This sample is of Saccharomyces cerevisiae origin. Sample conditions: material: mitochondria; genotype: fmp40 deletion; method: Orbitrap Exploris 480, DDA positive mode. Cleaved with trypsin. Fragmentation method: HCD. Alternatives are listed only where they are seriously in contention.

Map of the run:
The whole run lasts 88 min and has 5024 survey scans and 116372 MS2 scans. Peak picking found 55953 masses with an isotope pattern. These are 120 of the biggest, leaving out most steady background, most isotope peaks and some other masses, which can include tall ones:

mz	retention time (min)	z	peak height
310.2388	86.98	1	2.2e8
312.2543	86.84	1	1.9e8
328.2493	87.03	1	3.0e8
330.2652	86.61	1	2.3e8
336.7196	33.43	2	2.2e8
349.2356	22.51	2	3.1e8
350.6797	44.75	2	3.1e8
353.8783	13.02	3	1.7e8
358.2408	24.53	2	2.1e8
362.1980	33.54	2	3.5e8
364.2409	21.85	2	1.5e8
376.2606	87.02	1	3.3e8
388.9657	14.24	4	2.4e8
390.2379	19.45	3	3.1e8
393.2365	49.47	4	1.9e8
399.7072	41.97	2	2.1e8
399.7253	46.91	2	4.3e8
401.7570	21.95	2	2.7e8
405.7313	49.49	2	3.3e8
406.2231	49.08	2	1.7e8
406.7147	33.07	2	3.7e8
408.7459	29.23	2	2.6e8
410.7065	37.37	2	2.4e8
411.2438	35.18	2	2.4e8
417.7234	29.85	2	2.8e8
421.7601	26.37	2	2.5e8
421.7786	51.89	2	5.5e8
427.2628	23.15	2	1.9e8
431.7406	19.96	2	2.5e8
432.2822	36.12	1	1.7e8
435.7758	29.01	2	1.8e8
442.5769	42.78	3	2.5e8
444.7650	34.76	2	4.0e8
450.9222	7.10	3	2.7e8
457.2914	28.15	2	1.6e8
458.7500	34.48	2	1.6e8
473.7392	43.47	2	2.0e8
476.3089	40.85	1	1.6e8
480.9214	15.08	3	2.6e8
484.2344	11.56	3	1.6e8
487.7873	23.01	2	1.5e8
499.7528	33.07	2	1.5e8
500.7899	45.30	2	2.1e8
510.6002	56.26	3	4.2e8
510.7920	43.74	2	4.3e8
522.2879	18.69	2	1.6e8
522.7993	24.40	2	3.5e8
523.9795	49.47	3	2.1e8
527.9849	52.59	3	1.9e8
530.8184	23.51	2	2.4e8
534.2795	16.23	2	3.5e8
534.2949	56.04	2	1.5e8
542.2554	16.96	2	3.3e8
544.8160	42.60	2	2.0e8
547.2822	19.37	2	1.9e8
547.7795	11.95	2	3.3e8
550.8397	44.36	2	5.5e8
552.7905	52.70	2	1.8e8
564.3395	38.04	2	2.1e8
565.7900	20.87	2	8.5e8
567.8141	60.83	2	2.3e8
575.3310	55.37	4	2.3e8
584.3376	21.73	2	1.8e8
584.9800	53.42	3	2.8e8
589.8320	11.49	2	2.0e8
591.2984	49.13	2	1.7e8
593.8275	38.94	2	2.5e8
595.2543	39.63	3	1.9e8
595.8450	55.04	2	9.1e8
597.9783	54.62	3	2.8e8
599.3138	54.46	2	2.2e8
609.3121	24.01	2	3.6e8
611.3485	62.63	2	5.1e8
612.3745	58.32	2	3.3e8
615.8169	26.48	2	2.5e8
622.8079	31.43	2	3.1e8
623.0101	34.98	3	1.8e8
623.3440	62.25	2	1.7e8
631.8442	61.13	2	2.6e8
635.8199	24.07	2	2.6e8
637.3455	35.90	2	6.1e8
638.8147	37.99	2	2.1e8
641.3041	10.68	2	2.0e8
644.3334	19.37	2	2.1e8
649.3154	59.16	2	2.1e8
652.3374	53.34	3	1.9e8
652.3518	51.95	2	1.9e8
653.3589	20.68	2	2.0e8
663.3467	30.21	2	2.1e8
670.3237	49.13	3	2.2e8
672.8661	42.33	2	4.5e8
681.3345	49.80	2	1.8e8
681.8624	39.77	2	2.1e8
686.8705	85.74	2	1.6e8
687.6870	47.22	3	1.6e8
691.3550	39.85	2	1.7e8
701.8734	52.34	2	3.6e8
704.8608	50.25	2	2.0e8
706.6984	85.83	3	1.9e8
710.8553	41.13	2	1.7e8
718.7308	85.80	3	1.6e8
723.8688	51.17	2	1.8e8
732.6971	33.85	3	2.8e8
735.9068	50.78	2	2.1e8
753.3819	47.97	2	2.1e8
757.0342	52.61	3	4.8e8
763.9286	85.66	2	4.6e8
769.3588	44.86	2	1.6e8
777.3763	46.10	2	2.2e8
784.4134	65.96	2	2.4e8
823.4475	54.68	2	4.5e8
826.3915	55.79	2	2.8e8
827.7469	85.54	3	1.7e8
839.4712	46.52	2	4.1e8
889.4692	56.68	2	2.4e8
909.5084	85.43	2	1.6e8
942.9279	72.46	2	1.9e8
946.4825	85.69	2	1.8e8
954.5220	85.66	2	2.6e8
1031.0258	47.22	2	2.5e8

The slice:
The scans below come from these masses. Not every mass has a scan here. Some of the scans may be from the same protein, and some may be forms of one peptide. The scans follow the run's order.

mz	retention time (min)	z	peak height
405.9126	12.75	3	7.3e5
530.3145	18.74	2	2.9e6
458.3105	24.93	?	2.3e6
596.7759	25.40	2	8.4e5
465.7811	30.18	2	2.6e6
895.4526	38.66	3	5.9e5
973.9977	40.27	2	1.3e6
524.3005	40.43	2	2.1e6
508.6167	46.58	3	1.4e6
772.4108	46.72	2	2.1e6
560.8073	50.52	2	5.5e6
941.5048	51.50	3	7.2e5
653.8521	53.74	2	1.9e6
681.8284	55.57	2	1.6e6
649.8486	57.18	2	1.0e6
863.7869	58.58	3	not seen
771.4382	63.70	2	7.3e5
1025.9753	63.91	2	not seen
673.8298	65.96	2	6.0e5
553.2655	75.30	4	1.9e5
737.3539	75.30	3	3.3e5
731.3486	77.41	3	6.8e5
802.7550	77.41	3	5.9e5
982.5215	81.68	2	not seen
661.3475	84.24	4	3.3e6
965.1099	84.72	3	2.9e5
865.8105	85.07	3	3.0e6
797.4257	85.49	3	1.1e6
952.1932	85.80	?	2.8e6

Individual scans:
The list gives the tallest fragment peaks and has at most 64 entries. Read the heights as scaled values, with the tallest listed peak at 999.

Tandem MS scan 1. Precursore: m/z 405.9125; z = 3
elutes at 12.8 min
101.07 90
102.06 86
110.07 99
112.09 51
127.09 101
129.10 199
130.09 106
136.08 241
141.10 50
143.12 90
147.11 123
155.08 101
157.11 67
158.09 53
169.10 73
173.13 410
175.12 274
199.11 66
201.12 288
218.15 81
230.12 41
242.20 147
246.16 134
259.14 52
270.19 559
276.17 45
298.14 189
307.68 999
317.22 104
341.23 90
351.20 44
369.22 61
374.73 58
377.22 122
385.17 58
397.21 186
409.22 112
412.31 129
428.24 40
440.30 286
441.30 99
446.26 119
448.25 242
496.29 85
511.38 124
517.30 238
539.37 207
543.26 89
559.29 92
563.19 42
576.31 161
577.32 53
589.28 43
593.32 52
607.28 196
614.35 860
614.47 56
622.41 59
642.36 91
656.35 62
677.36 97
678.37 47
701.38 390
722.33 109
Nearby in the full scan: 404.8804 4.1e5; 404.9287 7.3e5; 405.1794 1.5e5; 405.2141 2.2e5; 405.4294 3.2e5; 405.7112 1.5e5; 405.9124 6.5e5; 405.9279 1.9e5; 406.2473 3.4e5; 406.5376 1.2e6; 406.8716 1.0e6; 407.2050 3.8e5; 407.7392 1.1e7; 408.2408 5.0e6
Assigned peaks:
| m/z | ion |
|---|---|
| 175.12 | y1 +R |
| 276.17 | y2 +T |
| 377.22 | y3 +T |
| 448.25 | y4 +A |
| 576.31 | y5 +Q |
| 677.36 | y6 +T |
| 270.19 | b2 +RI |
| 341.23 | b3 +A |
| 539.37 | b5 +VV |
| 157.11 | y1-H2O |
| 158.09 | y1-NH3 |
| 259.14 | y2-NH3 |
| 559.29 | y5-NH3 |
| 127.09 | b2-NH3^2 |
| 622.41 | b6-H2O |
| 242.20 | a2 |
| 511.38 | a5 |
| 101.07 | Imm-Q |
| 112.09 | Imm-R-NH3 |
Hits:
  RIAVVTQATTR | confident, 99%

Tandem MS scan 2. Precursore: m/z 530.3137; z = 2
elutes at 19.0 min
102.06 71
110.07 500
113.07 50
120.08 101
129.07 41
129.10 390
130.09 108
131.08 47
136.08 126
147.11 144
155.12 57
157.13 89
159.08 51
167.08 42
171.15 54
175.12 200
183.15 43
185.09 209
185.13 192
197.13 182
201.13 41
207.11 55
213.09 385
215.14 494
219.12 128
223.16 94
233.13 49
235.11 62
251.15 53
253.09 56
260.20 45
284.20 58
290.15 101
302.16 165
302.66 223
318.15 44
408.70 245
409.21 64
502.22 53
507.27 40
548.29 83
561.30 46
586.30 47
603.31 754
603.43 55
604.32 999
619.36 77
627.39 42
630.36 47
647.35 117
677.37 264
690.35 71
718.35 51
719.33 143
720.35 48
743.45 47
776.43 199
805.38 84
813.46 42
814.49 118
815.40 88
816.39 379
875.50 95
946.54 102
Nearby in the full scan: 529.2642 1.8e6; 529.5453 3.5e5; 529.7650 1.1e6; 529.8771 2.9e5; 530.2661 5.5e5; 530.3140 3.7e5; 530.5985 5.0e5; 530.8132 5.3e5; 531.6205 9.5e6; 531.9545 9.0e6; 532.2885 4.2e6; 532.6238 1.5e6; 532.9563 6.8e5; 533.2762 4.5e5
Compared with scan 1, the neutral mass is about 156.10 Da lighter. Recurring here: that scan's y1 and y6. Shifted by that mass: scan 1's b3 to 185.13 (b2 here).
Assigned peaks:
| m/z | ion |
|---|---|
| 175.12 | y1 +R |
| 677.37 | y6 |
| 776.43 | y7 +V |
| 875.50 | y8 +V |
| 946.54 | y9 +A |
| 185.13 | b2 +IA |
| 284.20 | b3 +V |
| 157.13 | a2 |
Hits:
  IAVVTQATTR | fairly confident, 90%

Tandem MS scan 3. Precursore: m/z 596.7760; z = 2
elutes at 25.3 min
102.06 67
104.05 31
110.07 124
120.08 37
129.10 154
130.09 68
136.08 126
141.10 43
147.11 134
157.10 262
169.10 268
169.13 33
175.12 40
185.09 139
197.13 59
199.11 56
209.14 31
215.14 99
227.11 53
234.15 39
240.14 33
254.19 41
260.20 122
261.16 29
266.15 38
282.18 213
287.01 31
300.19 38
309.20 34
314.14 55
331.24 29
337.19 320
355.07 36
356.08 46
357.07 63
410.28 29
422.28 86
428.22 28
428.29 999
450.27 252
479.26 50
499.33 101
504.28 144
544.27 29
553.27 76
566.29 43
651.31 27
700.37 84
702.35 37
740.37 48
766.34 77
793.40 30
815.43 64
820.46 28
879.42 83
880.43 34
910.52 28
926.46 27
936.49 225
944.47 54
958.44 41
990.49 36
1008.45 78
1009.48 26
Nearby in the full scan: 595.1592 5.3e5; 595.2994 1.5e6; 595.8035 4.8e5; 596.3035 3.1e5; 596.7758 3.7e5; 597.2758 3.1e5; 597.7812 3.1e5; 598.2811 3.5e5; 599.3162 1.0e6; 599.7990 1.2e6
Assigned peaks:
| m/z | ion |
|---|---|
| 147.11 | y1 +K |
| 260.20 | y2 +L |
| 651.31 | y5 +M[+15.9949]DE |
| 766.34 | y6 +D |
| 879.42 | y7 +L |
| 1008.45 | y8 +E |
| 553.27 | y9^2 +P |
| 185.09 | b2 +SP |
| 314.14 | b3 +E |
| 129.10 | y1-H2O |
| 130.09 | y1-NH3 |
| 157.10 | a2 |
| 102.06 | Imm-E |
| 104.05 | Imm-M |
Hits:
  SPELDM[+15.9949]DELK | confident, 99%

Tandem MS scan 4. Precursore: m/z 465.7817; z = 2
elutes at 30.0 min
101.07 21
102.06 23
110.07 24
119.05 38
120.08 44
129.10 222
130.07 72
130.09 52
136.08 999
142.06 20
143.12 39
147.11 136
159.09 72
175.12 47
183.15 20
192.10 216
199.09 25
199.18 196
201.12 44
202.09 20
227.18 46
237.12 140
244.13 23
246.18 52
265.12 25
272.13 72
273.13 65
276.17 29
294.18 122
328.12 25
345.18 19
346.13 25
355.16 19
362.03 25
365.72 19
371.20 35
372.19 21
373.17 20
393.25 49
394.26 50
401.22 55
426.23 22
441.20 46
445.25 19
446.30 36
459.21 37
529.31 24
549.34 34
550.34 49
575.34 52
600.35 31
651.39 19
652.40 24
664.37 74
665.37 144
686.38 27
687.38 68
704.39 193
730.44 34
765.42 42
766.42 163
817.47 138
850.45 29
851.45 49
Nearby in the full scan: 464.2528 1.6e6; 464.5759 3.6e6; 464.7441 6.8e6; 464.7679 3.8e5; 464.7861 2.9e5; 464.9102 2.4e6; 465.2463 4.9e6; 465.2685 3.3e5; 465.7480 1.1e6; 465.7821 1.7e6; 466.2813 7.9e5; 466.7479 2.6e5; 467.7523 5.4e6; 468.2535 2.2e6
Assigned peaks:
| m/z | ion |
|---|---|
| 147.11 | y1 +K |
| 246.18 | y2 +V |
| 446.30 | y4 +SI |
| 575.34 | y5 +E |
| 704.39 | y6 +E |
| 817.47 | y7 +L |
| 227.18 | b2 +IL |
| 129.10 | y1-H2O |
| 130.09 | y1-NH3 |
| 686.38 | y6-H2O |
| 199.18 | a2 |
| 328.12 | internal EES-H2O |
| 346.13 | internal EES |
| 459.21 | internal LEES |
| 102.06 | Imm-E |
Hits:
  ILEESIVK | confident, 99%

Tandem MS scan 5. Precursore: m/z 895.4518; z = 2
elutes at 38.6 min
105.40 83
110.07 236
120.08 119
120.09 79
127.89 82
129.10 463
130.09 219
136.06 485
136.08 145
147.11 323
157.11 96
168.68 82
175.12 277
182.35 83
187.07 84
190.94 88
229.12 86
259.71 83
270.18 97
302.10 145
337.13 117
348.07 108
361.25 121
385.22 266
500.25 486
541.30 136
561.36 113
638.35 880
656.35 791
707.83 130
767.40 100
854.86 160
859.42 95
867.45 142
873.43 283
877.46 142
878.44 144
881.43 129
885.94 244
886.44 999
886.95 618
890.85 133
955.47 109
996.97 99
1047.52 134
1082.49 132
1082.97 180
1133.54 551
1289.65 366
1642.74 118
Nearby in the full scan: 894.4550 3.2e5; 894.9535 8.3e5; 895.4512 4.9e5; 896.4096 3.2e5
Assigned peaks:
| m/z | ion |
|---|---|
| 175.12 | y1 +R |
| 656.35 | y6 |
| 1047.52 | y9 +YID |
| 1289.65 | y11 +LE |
| 385.22 | b3 +RLD |
| 500.25 | b4 +D |
| 1133.54 | b9 |
| 707.83 | b12^2 +SHG |
| 157.11 | y1-H2O |
| 885.94 | parent-H2O^2 |
| 886.44 | parent-NH3^2 |
| 229.12 | internal LD |
| 110.07 | Imm-H |
| 136.08 | Imm-Y |
Hits:
  RLDDLEYIDSHGISR at M+1 | leaning, 80%
  anything else | doubtful, 20%

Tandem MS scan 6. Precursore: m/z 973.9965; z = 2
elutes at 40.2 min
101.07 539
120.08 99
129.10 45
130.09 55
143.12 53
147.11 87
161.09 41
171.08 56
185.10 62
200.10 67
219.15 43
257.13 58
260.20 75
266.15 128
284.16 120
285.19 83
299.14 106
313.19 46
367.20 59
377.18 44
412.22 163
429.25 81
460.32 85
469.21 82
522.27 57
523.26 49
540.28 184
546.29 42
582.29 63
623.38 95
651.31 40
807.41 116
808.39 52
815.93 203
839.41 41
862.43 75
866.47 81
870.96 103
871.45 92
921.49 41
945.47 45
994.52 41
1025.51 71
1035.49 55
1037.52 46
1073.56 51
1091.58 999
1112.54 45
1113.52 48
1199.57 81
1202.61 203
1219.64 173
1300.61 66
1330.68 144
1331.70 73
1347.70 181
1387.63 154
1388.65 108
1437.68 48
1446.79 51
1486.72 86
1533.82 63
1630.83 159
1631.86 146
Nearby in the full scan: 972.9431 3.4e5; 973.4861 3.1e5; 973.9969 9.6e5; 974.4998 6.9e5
Assigned peaks:
| m/z | ion |
|---|---|
| 147.11 | y1 +K |
| 260.20 | y2 +L |
| 460.32 | y4 +SL |
| 623.38 | y5 +Y |
| 866.47 | y7 +NE |
| 994.52 | y8 +Q |
| 1091.58 | y9 +P |
| 546.29 | y9^2 |
| 1219.64 | y10 +Q |
| 1347.70 | y11 +Q |
| 1446.79 | y12 +V |
| 1533.82 | y13 +S |
| 1630.83 | y14 +P |
| 815.93 | y14^2 |
| 129.10 | y1-H2O |
| 130.09 | y1-NH3 |
| 1073.56 | y9-H2O |
| 1202.61 | y10-NH3 |
| 1330.68 | y11-NH3 |
| 807.41 | y14-NH3^2 |
| 870.96 | y15-H2O^2 |
| 871.45 | y15-NH3^2 |
| 171.08 | b2-H2O |
| 299.14 | b3-H2O |
| 582.29 | b6-H2O |
| 161.09 | a2 |
| 185.10 | internal PS |
| 257.13 | internal QQ |
| 266.15 | internal PSV-H2O |
| 284.16 | internal PSV |
| 469.21 | internal PQNE |
| 540.28 | internal PSVQQ |
| 101.07 | Imm-Q |
Hits:
  TSQPSVQQPQNEYSLLK | confident, 99%

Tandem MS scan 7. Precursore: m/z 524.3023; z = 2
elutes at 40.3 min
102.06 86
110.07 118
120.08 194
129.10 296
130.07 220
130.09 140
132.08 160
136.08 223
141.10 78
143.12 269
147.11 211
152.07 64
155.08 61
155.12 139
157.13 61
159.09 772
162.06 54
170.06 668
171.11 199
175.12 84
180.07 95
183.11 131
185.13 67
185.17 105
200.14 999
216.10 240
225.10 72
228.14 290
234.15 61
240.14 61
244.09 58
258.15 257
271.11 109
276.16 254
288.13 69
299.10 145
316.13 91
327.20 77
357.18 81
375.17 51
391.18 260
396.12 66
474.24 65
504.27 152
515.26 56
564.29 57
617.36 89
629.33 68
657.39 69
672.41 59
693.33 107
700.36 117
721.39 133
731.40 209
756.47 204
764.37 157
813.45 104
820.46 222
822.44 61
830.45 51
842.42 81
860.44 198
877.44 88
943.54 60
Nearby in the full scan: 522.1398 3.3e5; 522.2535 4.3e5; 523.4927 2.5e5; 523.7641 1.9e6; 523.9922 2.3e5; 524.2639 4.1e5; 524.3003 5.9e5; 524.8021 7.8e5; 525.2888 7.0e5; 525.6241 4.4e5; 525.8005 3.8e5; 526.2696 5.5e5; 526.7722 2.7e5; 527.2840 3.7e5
Assigned peaks:
| m/z | ion |
|---|---|
| 147.11 | y1 +K |
| 234.15 | y2 +S |
| 721.39 | y6 |
| 820.46 | y7 +V |
| 228.14 | b2 +NI |
| 327.20 | b3 +V |
| 129.10 | y1-H2O |
| 130.09 | y1-NH3 |
| 657.39 | y6-CH4SO |
| 756.47 | y7-CH4SO |
| 200.14 | a2 |
| 375.17 | internal NLM[+15.9949] |
| 474.24 | internal VNLM[+15.9949] |
Hits:
  NIVNLM[+15.9949]ISK | confident, 98%
Likely also present: WENLIDEK/2 at m/z 523.76, with y2 276.16, b2 316.13, y3 391.18, y4 504.27, y5 617.36, y6 731.40, y7 860.44

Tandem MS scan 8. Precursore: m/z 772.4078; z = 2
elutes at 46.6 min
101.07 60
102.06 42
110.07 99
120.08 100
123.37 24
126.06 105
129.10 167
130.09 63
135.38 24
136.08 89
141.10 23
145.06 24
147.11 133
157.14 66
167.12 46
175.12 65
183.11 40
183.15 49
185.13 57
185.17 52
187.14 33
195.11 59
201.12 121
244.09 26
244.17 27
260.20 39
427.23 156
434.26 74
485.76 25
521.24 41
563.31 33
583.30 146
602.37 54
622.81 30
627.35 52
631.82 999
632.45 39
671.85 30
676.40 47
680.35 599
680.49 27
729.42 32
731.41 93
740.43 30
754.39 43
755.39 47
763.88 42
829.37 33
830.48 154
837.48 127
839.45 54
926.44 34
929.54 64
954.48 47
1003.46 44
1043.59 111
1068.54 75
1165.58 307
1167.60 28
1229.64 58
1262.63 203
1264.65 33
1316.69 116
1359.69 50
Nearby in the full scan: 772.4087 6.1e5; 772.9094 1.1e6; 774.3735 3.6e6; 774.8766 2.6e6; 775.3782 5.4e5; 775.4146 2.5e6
Assigned peaks:
| m/z | ion |
|---|---|
| 147.11 | y1 +K |
| 260.20 | y2 +L |
| 434.26 | y4 +SS |
| 563.31 | y5 +E |
| 676.40 | y6 +L |
| 839.45 | y7 +Y |
| 954.48 | y8 +D |
| 1068.54 | y9 +N |
| 1165.58 | y10 +P |
| 583.30 | y10^2 |
| 1262.63 | y11 +P |
| 631.82 | y11^2 |
| 1359.69 | y12 +P |
| 680.35 | y12^2 |
| 185.13 | b2 +IA |
| 129.10 | y1-H2O |
| 130.09 | y1-NH3 |
| 622.81 | y11-H2O^2 |
| 167.12 | b2-H2O |
| 157.14 | a2 |
| 183.11 | internal SL-H2O |
| 195.11 | internal PP |
| 201.12 | internal SL |
| 521.24 | internal PPPND |
| 102.06 | Imm-E |
| 136.08 | Imm-Y |
Hits:
  IAPPPNDYLESSLK | confident, 99%

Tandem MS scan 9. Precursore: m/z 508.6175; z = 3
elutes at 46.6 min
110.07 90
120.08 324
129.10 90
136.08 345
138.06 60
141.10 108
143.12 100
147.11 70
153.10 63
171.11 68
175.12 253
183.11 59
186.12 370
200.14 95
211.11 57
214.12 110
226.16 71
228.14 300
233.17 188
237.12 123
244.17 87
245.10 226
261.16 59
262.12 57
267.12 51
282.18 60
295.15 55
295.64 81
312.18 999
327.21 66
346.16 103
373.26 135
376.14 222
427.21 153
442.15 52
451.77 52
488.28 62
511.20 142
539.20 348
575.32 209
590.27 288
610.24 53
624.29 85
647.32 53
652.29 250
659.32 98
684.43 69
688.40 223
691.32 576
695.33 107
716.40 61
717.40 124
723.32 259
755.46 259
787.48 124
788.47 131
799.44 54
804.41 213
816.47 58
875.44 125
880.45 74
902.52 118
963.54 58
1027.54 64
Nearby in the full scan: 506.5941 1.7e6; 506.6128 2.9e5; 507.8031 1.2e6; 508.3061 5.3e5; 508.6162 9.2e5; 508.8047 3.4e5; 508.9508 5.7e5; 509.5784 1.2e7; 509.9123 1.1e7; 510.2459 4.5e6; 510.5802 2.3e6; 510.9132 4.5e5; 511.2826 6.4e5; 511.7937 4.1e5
Assigned peaks:
| m/z | ion |
|---|---|
| 147.11 | y1 +K |
| 244.17 | y2 +P |
| 717.40 | y6 |
| 880.45 | y7 +Y |
| 1027.54 | y8 +F |
| 214.12 | b2 +NV |
| 327.21 | b3 +I |
| 129.10 | y1-H2O |
| 226.16 | y2-H2O |
| 816.47 | y7-CH4SO |
| 963.54 | y8-CH4SO |
| 186.12 | a2 |
| 120.08 | Imm-F |
| 136.08 | Imm-Y |
Hits:
  NVIGIFYTM[+15.9949]PKPK | confident, 99%

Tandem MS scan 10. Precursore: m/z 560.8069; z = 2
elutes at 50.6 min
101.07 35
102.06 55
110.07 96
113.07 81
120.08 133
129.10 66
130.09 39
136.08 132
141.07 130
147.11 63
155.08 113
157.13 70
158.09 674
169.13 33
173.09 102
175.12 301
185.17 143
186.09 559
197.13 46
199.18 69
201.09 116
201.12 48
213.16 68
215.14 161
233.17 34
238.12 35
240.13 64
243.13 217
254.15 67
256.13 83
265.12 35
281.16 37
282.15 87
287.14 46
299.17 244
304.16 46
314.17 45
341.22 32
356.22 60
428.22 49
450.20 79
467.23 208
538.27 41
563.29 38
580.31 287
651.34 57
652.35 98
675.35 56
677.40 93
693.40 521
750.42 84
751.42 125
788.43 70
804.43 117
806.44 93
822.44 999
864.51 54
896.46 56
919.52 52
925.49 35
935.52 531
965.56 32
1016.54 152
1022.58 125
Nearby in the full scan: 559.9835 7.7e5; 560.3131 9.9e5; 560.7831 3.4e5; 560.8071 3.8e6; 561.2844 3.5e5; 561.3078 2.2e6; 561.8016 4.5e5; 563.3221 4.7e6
Assigned peaks:
| m/z | ion |
|---|---|
| 175.12 | y1 +R |
| 304.16 | y2 +E |
| 467.23 | y3 +Y |
| 580.31 | y4 +I |
| 693.40 | y5 +L |
| 822.44 | y6 +E |
| 935.52 | y7 +I |
| 186.09 | b2 +NA |
| 299.17 | b3 +I |
| 428.22 | b4 +E |
| 287.14 | y2-NH3 |
| 450.20 | y3-NH3 |
| 804.43 | y6-H2O |
| 281.16 | b3-H2O |
| 282.15 | b3-NH3 |
| 158.09 | a2 |
| 215.14 | internal IE-CO |
| 243.13 | internal IE |
| 314.17 | internal AIE |
| 356.22 | internal IEL |
| 102.06 | Imm-E |
| 136.08 | Imm-Y |
Hits:
  NAIELIYER | confident, 99%

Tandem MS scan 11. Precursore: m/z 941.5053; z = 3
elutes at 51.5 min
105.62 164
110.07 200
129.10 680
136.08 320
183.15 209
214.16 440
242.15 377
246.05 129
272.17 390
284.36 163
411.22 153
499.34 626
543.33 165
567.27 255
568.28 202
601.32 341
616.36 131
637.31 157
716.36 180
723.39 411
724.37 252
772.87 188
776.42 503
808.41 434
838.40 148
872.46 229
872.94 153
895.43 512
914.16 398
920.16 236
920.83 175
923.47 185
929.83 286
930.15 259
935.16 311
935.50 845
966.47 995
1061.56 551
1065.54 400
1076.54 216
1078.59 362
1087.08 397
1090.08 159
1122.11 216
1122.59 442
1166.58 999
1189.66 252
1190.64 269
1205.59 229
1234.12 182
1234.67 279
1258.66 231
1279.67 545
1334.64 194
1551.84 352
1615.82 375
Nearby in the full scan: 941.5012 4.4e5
Assigned peaks:
| m/z | ion |
|---|---|
| 272.17 | y2 +PR |
| 499.34 | y4 +KV |
| 1076.54 | y9 |
| 1205.59 | y10 +E |
| 1334.64 | y11 +E |
| 1615.82 | y14 +PLA |
| 808.41 | y14^2 |
| 872.46 | y15^2 +K |
| 1234.12 | y22^2 |
| 242.15 | b2 +QI |
| 1078.59 | b10 |
| 1061.56 | b10-NH3 |
| 1189.66 | b11-NH3 |
| 214.16 | a2 |
| 935.16 | parent-H2O^3 |
| 935.50 | parent-NH3^3 |
| 411.22 | internal PLAE |
| 110.07 | Imm-H |
Hits:
  QILSHATDLVKPLAEESM[+15.9949]EVDKVPR at M+1 | fairly confident, 90%

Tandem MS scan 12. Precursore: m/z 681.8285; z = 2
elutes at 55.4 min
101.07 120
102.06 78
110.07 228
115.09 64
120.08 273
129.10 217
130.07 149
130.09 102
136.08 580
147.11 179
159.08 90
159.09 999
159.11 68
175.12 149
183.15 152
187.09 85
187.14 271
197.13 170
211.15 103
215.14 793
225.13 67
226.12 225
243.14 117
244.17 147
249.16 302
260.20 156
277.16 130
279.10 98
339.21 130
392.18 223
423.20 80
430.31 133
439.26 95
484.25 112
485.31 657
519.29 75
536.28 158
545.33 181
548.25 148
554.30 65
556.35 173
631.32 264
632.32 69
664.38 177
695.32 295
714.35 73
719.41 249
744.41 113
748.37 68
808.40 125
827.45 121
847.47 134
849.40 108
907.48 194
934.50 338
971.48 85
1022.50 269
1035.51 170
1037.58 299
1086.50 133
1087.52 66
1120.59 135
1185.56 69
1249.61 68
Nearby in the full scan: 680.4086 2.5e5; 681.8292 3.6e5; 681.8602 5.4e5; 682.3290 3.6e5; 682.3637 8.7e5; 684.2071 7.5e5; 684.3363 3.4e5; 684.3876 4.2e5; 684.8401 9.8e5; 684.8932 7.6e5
Assigned peaks:
| m/z | ion |
|---|---|
| 175.12 | y1 +R |
| 548.25 | y4 +PM[+15.9949]E |
| 695.32 | y5 +F |
| 808.40 | y6 +I |
| 971.48 | y7 +Y |
| 1086.50 | y8 +D |
| 277.16 | b2 +IY |
| 392.18 | b3 +D |
| 484.25 | y4-CH4SO |
| 631.32 | y5-CH4SO |
| 744.41 | y6-CH4SO |
| 907.48 | y7-CH4SO |
| 1022.50 | y8-CH4SO |
| 1185.56 | y9-CH4SO |
| 249.16 | a2 |
| 102.06 | Imm-E |
| 120.08 | Imm-F |
| 136.08 | Imm-Y |
Hits:
  IYDYIFPM[+15.9949]ER | confident, 99%

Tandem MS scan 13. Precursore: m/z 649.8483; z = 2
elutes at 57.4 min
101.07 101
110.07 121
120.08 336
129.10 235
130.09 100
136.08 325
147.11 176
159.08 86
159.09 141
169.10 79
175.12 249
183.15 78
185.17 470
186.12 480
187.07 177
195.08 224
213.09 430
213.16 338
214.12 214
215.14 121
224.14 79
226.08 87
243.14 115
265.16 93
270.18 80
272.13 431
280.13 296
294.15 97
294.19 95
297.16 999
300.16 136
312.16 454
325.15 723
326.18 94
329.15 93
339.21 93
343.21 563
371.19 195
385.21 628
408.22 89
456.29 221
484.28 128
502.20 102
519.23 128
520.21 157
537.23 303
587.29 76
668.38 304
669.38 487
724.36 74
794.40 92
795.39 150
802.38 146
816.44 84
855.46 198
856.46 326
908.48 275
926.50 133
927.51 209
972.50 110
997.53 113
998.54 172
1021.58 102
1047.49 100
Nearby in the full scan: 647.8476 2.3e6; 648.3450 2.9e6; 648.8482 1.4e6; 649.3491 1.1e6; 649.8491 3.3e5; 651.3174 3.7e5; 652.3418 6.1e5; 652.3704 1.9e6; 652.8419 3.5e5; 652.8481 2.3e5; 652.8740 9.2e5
Against scan 9, this peptide measures about 225.15 Da lighter. Shared peaks include scan 9's b2 and y1. Moved by the same mass: scan 9's y8 to 802.38 (y6 here).
Assigned peaks:
| m/z | ion |
|---|---|
| 147.11 | y1 +K |
| 802.38 | y6 |
| 972.50 | y8 +GI |
| 214.12 | b2 +NV |
| 129.10 | y1-H2O |
| 130.09 | y1-NH3 |
| 1021.58 | y9-CH4SO |
| 186.12 | a2 |
| 120.08 | Imm-F |
| 136.08 | Imm-Y |
Hits:
  NVIGIFYTM[+15.9949]PK | confident, 99%

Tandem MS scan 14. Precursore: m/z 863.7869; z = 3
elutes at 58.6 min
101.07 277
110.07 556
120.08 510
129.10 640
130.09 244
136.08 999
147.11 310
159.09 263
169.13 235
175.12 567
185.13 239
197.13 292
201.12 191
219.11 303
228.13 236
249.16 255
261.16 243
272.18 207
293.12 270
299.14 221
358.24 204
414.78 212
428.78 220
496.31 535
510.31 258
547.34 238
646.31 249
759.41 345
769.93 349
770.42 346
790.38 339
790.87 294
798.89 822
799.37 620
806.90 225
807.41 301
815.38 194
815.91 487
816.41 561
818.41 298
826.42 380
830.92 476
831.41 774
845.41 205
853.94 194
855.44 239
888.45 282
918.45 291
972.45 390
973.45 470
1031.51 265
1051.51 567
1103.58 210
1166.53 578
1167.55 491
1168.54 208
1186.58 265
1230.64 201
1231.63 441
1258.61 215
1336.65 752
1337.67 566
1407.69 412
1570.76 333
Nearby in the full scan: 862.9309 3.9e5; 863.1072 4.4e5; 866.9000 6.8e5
Assigned peaks:
| m/z | ion |
|---|---|
| 175.12 | y1 +R |
| 646.31 | y5 |
| 759.41 | y6 +L |
| 888.45 | y7 +E |
| 1051.51 | y8 +Y |
| 1166.53 | y9 +D |
| 1336.65 | y11 +GL |
| 1407.69 | y12 +A |
| 1570.76 | y13 +Y |
| 547.34 | b4 |
| 428.78 | b7^2 +PVL |
| 510.31 | b8^2 +Y |
| 769.93 | b13^2 |
| 101.07 | Imm-Q |
| 136.08 | Imm-Y |
Hits:
  RYVKPVLYYAGLDYELVQEDR | confident, 99%

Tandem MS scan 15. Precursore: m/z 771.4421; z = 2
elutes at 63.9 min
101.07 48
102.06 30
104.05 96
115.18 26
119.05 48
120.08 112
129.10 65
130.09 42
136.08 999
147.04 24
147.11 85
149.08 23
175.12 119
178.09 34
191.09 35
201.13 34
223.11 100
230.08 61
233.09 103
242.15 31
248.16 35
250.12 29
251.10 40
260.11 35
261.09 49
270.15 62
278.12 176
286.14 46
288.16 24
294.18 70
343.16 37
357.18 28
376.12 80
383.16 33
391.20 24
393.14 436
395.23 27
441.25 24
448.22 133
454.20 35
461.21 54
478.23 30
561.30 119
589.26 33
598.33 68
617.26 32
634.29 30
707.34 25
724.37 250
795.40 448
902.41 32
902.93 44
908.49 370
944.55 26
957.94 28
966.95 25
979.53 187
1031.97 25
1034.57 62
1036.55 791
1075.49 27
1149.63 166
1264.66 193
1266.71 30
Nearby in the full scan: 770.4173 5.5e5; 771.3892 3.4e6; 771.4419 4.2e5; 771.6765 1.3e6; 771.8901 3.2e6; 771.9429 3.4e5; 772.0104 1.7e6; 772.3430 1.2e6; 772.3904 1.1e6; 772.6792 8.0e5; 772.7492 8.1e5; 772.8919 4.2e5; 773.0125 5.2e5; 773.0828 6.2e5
Assigned peaks:
| m/z | ion |
|---|---|
| 147.11 | y1 +K |
| 248.16 | y2 +T |
| 395.23 | y3 +F |
| 944.55 | y8 |
| 598.33 | b5 |
| 1034.57 | b9 |
| 129.10 | y1-H2O |
| 130.09 | y1-NH3 |
| 102.06 | Imm-E |
| 120.08 | Imm-F |
Hits:
  RNDIVPPLEIFTK | fairly confident, 90%
Likely also present: YNDLGALAYLGSER/2 at m/z 771.39, with y1 175.12, b2 278.12, b3 393.14, y4 448.22, y5 561.30, b6 634.29, y6 724.37, y7 795.40, y8 908.49, y9 979.53, y10 1036.55, y11 1149.63, y12 1264.66

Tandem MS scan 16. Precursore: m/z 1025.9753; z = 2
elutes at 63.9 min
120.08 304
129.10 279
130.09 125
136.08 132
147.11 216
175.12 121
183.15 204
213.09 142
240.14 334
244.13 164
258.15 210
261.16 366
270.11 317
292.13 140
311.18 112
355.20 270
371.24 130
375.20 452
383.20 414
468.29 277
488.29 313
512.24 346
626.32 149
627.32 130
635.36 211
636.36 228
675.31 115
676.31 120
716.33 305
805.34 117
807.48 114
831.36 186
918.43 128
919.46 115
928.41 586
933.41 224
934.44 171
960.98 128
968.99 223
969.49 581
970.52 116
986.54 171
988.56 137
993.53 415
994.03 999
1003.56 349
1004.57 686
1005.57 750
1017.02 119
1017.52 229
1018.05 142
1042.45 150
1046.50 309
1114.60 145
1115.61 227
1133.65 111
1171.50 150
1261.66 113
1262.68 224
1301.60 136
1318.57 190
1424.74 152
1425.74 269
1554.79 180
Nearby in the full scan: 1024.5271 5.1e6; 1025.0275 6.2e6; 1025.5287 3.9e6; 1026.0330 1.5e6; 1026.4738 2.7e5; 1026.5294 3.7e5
Assigned peaks:
| m/z | ion |
|---|---|
| 147.11 | y1 +K |
| 716.33 | y6 |
| 831.36 | y7 +N[+0.9840] |
| 928.41 | y8 +P |
| 1042.45 | y9 +N |
| 1171.50 | y10 +E |
| 1318.57 | y11 +F |
| 805.34 | y13^2 +YQ |
| 258.15 | b3 +GSI |
| 371.24 | b4 +L |
| 129.10 | y1-H2O |
| 130.09 | y1-NH3 |
| 240.14 | b3-H2O |
| 270.11 | internal PN[+0.9840]G |
| 120.08 | Imm-F |
| 136.08 | Imm-Y |
Hits:
  GSILAYQFENPN[+0.9840]GSDFYK | confident, 98%

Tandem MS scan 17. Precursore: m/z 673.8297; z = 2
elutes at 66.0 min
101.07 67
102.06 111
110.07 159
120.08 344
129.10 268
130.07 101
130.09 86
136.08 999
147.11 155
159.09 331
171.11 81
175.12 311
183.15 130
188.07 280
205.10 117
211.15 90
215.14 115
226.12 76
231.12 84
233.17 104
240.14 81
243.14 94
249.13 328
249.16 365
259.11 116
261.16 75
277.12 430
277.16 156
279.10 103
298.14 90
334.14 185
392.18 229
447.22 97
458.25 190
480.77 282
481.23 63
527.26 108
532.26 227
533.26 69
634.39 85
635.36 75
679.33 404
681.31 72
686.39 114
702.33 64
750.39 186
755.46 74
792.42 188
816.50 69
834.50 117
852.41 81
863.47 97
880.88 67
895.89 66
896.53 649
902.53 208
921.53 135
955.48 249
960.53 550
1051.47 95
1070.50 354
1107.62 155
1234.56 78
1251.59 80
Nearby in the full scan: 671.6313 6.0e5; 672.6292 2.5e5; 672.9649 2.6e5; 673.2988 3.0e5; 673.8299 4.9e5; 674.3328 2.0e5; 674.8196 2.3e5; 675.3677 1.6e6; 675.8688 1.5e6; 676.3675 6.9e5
Against scan 12, the neutral mass is about 16.00 Da lighter. Shared peaks include scan 12's b2, b3 and y1. Moved by the same mass: scan 12's y4 to 532.26, y5 to 679.33, y6 to 792.42, y7 to 955.48, y8 to 1070.50.
Assigned peaks:
| m/z | ion |
|---|---|
| 175.12 | y1 +R |
| 532.26 | y4 +PME |
| 679.33 | y5 +F |
| 792.42 | y6 +I |
| 955.48 | y7 +Y |
| 1070.50 | y8 +D |
| 277.16 | b2 +IY |
| 392.18 | b3 +D |
| 249.16 | a2 |
| 102.06 | Imm-E |
| 120.08 | Imm-F |
| 136.08 | Imm-Y |
Hits:
  IYDYIFPMER | confident, 99%

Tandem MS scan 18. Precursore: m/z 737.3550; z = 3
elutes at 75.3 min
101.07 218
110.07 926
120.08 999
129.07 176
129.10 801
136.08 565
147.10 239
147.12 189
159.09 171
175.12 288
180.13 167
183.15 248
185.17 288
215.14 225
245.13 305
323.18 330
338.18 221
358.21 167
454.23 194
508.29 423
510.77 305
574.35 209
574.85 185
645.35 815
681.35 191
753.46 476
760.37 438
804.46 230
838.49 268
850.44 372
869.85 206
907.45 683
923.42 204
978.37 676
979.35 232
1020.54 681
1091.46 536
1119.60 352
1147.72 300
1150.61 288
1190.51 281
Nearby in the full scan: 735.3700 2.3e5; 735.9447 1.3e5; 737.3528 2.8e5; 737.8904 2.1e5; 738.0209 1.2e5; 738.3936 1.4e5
Assigned peaks:
| m/z | ion |
|---|---|
| 175.12 | y1 +R |
| 338.18 | y2 +Y |
| 508.29 | y4 +GL |
| 645.35 | y5 +H |
| 323.18 | y5^2 |
| 760.37 | y6 +D |
| 907.45 | y7 +F |
| 454.23 | y7^2 |
| 1020.54 | y8 +L |
| 510.77 | y8^2 |
| 1119.60 | y9 +V |
| 978.37 | b8 |
| 1091.46 | b9 +I |
| 1190.51 | b10 +V |
| 110.07 | Imm-H |
| 120.08 | Imm-F |
| 136.08 | Imm-Y |
Hits:
  DN[+0.9840]GYHNFEIVLFDHGLYR | fairly confident, 85%
  DNGYHN[+0.9840]FEIVLFDHGLYR | doubtful, 5%
Too few site-determining ions to place the modification firmly.

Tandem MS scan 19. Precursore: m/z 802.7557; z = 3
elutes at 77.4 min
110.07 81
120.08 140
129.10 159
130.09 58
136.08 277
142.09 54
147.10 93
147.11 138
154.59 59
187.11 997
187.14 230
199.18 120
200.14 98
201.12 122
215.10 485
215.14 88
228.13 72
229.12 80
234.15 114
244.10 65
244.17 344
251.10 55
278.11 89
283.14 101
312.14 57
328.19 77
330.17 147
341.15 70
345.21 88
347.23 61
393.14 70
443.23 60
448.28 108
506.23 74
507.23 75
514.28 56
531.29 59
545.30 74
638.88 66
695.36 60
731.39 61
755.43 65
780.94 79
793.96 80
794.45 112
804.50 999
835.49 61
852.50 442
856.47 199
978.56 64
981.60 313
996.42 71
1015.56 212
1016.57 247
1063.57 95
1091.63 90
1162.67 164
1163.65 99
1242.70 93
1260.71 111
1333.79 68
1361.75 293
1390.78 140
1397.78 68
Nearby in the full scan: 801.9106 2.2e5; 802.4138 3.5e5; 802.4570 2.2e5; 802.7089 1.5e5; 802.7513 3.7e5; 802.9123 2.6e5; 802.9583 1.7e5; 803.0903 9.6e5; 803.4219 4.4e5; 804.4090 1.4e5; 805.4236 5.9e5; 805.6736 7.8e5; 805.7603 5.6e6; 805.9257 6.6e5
Assigned peaks:
| m/z | ion |
|---|---|
| 147.11 | y1 +K |
| 234.15 | y2 +S |
| 347.23 | y3 +L |
| 448.28 | y4 +T |
| 755.43 | y7 +GHI |
| 852.50 | y8 +P |
| 1015.56 | y9 +Y |
| 1242.70 | y11 +NI |
| 695.36 | y12^2 +M[+15.9949] |
| 731.39 | y19^3 |
| 215.10 | b2 +DV |
| 328.19 | b3 +L |
| 129.10 | y1-H2O |
| 130.09 | y1-NH3 |
| 187.11 | a2 |
| 393.14 | internal DYN |
| 506.23 | internal LDYN |
| 110.07 | Imm-H |
| 136.08 | Imm-Y |
| 1016.57 | y9 13C |
Hits:
  DVLDYNLLAM[+15.9949]NIYPGHITLSK | confident, 99%

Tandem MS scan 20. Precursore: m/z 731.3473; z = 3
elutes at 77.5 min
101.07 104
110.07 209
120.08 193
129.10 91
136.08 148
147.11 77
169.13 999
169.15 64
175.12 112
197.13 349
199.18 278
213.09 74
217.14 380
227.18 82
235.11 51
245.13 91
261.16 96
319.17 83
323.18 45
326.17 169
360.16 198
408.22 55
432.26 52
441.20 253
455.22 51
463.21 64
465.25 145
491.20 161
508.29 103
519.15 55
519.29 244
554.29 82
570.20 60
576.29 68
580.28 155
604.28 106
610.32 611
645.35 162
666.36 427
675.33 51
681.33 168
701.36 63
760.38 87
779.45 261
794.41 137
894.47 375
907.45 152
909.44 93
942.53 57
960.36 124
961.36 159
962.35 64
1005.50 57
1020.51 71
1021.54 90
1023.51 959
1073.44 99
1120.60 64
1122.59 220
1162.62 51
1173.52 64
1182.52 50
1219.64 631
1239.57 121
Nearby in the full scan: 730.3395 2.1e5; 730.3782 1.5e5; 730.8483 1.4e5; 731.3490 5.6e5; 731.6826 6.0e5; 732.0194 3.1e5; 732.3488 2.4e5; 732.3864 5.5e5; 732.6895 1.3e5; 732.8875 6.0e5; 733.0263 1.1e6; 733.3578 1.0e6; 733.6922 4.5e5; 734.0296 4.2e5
Assigned peaks:
| m/z | ion |
|---|---|
| 175.12 | y1 +R |
| 508.29 | y4 +GLY |
| 645.35 | y5 +H |
| 323.18 | y5^2 |
| 760.38 | y6 +D |
| 907.45 | y7 +F |
| 1020.51 | y8 +L |
| 570.20 | b5 |
| 960.36 | b8 +NFE |
| 1073.44 | b9 +I |
| 110.07 | Imm-H |
| 120.08 | Imm-F |
| 136.08 | Imm-Y |
Hits:
  DN[-17.0265]GYHNFEIVLFDHGLYR | doubtful, 30%
  DNGYHN[-17.0265]FEIVLFDHGLYR | doubtful, 5%
  anything else | leaning, 65%
Too few site-determining ions to place the modification firmly.

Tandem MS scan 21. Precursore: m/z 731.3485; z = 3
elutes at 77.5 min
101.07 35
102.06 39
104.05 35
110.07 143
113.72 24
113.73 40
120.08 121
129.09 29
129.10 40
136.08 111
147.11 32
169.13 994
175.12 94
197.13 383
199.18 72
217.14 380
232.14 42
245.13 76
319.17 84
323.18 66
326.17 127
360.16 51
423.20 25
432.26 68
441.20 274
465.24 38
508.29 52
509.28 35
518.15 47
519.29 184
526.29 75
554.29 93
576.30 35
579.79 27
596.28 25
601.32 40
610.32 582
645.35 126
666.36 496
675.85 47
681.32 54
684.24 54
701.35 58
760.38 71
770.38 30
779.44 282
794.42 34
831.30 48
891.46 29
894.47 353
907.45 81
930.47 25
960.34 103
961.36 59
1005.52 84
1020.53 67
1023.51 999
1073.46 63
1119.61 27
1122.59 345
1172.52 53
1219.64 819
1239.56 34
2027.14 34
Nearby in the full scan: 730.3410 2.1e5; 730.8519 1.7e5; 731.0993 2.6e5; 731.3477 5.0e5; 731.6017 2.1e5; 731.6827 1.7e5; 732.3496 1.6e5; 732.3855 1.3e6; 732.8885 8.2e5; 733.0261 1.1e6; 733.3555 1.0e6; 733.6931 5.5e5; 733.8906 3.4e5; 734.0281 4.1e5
Assigned peaks:
| m/z | ion |
|---|---|
| 175.12 | y1 +R |
| 508.29 | y4 +GLY |
| 645.35 | y5 +H |
| 323.18 | y5^2 |
| 760.38 | y6 +D |
| 907.45 | y7 +F |
| 1020.53 | y8 +L |
| 1119.61 | y9 +V |
| 684.24 | b6 |
| 831.30 | b7 +F |
| 960.34 | b8 +E |
| 1073.46 | b9 +I |
| 1172.52 | b10 +V |
| 102.06 | Imm-E |
| 110.07 | Imm-H |
| 120.08 | Imm-F |
| 136.08 | Imm-Y |
Hits:
  DN[-17.0265]GYHNFEIVLFDHGLYR | doubtful, 20%
  DNGYHN[-17.0265]FEIVLFDHGLYR | doubtful, 20%
  anything else | tentative, 60%
Too few site-determining ions to place the modification firmly.

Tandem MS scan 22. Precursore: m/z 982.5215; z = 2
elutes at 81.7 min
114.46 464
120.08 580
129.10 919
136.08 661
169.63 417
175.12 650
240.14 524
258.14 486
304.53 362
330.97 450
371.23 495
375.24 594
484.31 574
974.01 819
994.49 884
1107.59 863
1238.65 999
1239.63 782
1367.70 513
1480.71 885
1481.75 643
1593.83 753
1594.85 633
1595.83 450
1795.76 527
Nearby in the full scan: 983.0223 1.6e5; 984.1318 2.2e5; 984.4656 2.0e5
Assigned peaks:
| m/z | ion |
|---|---|
| 175.12 | y1 +R |
| 375.24 | y3 +SI |
| 994.49 | y8 |
| 1107.59 | y9 +L |
| 1238.65 | y10 +M |
| 1480.71 | y12 +NQ |
| 1593.83 | y13 +L |
| 258.14 | b2 +KE |
| 371.23 | b3 +I |
| 484.31 | b4 +L |
| 240.14 | b2-H2O |
| 974.01 | parent-NH3^2 |
| 136.08 | Imm-Y |
Hits:
  KEILNQMLNNLYDSIR | fairly confident, 90%

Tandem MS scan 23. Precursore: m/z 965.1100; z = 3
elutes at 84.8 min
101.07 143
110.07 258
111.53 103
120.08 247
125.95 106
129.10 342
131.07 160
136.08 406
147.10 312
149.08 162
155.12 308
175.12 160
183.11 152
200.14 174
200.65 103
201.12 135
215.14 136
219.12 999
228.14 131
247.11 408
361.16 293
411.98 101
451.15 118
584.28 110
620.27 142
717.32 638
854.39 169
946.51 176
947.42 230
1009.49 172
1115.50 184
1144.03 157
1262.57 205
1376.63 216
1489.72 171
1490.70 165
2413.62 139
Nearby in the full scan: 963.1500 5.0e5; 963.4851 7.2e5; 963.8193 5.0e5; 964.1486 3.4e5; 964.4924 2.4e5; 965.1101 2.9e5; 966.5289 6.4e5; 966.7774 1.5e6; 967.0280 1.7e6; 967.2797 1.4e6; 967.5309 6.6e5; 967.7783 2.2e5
Assigned peaks:
| m/z | ion |
|---|---|
| 620.27 | y5 |
| 717.32 | y6 +P |
| 1115.50 | y9 +FNH |
| 1262.57 | y10 +F |
| 247.11 | b2 +M[+15.9949]V |
| 361.16 | b3 +N |
| 129.10 | y1-H2O |
| 183.11 | b2-CH4SO |
| 219.12 | a2 |
| 200.14 | internal NL-CO |
| 228.14 | internal NL |
| 101.07 | Imm-Q |
| 110.07 | Imm-H |
| 120.08 | Imm-F |
Hits:
  M[+15.9949]VNLDDTANGQDLLNFFNHPGDWDK at M+1 | fairly confident, 85%
  M[+15.9949]VNLDDTAN[+0.9840]GQDLLNFFNHPGDWDK | doubtful, 5%
A deamidated peptide is hard to tell from a heavier isotope of the unmodified one.

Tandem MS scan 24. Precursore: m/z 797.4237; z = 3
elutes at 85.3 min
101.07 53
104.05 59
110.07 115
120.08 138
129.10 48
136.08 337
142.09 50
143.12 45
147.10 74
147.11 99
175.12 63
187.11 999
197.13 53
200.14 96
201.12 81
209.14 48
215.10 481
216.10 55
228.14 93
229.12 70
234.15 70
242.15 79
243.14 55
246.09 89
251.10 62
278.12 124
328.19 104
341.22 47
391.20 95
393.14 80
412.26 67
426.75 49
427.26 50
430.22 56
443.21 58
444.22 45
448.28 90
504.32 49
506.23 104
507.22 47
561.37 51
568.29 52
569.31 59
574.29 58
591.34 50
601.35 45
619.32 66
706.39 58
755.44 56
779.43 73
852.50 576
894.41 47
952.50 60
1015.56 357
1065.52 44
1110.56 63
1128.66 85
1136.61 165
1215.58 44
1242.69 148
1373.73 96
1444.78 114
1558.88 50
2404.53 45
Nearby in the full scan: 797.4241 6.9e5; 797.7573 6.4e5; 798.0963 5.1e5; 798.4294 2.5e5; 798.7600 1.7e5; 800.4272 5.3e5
Relative to scan 19, this peptide measures about 16.00 Da lighter. Recurring here: that scan's b3, y1, y2, y4, y7, y8, y9 and y11.
Assigned peaks:
| m/z | ion |
|---|---|
| 147.11 | y1 +K |
| 234.15 | y2 +S |
| 448.28 | y4 +TL |
| 561.37 | y5 +I |
| 755.44 | y7 +GH |
| 852.50 | y8 +P |
| 426.75 | y8^2 |
| 1015.56 | y9 +Y |
| 1128.66 | y10 +I |
| 1242.69 | y11 +N |
| 1373.73 | y12 +M |
| 1444.78 | y13 +A |
| 779.43 | y14^2 +L |
| 215.10 | b2 +DV |
| 328.19 | b3 +L |
| 443.21 | b4 +D |
| 129.10 | y1-H2O |
| 187.11 | a2 |
| 200.14 | internal NL-CO |
| 201.12 | internal LS |
| 228.14 | internal NL |
| 229.12 | internal LD |
| 246.09 | internal MN |
| 278.12 | internal YN |
| 341.22 | internal NLL |
| 391.20 | internal YNL |
| 393.14 | internal DYN |
| 412.26 | internal NLLA |
| 430.22 | internal LAMN |
| 506.23 | internal LDYN |
| 104.05 | Imm-M |
| 110.07 | Imm-H |
| 136.08 | Imm-Y |
| 427.26 | y8^2 13C |
Hits:
  DVLDYNLLAMNIYPGHITLSK | confident, 99%

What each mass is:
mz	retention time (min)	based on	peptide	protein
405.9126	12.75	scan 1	RIAVVTQATTR	MCP2
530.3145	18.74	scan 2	IAVVTQATTR	MCP2
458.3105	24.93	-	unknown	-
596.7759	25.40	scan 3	SPELDM[+15.9949]DELK	RPM2
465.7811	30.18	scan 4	ILEESIVK	RPM2
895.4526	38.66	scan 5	RLDDLEYIDSHGISR at M+1 (uncertain)	MCP2, if the peptide is right
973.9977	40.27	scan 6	TSQPSVQQPQNEYSLLK	RPM2
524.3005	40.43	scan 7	NIVNLM[+15.9949]ISK	RPM2
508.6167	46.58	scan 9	NVIGIFYTM[+15.9949]PKPK	TIM54
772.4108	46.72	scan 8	IAPPPNDYLESSLK	TIM54
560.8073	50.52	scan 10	NAIELIYER	RPM2
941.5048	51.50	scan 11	QILSHATDLVKPLAEESM[+15.9949]EVDKVPR at M+1	TIM54
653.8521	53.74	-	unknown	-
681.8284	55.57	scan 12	IYDYIFPM[+15.9949]ER	RPM2
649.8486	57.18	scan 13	NVIGIFYTM[+15.9949]PK	TIM54
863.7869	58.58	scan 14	RYVKPVLYYAGLDYELVQEDR	TIM54
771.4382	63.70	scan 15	RNDIVPPLEIFTK	RPM2
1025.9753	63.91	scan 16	GSILAYQFENPN[+0.9840]GSDFYK	RPM2
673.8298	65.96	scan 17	IYDYIFPMER	RPM2
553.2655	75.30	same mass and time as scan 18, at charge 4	DN[+0.9840]GYHNFEIVLFDHGLYR (site uncertain)	MCP2
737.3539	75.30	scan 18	DN[+0.9840]GYHNFEIVLFDHGLYR (site uncertain)	MCP2
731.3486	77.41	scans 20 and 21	DN[-17.0265]GYHNFEIVLFDHGLYR (only a guess)	MCP2, if the peptide is right
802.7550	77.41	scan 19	DVLDYNLLAM[+15.9949]NIYPGHITLSK	RPM2
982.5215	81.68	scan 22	KEILNQMLNNLYDSIR	RPM2
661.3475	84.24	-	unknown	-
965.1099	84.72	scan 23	M[+15.9949]VNLDDTANGQDLLNFFNHPGDWDK at M+1	RPM2
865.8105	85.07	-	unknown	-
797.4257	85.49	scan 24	DVLDYNLLAMNIYPGHITLSK	RPM2
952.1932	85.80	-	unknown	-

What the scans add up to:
- Scans 1, 2 and 18: 3 peptides of ABC1 family protein MCP2 (MCP2, Q06567). These scans cover residues 68-78 and 360-377 of its 569 residues. Scans 5, 20 and 21 may belong here too.
- Scans 3, 4, 6, 7, 10, 12, 15, 16, 17, 19, 22, 23 and 24: 11 peptides of Ribonuclease P protein component, mitochondrial (RPM2, Q02773). These scans cover residues 150-166, 215-227, 278-295, 322-342, 498-507, 550-557, 734-758, 823-831, 894-902, 1059-1074 and 1106-1115 of its 1202 residues.
- Scans 8, 9, 11, 13 and 14: 5 peptides of Mitochondrial import inner membrane translocase subunit TIM54 (TIM54, P47045). These scans cover residues 61-85, 91-104, 108-128 and 210-222 of its 478 residues.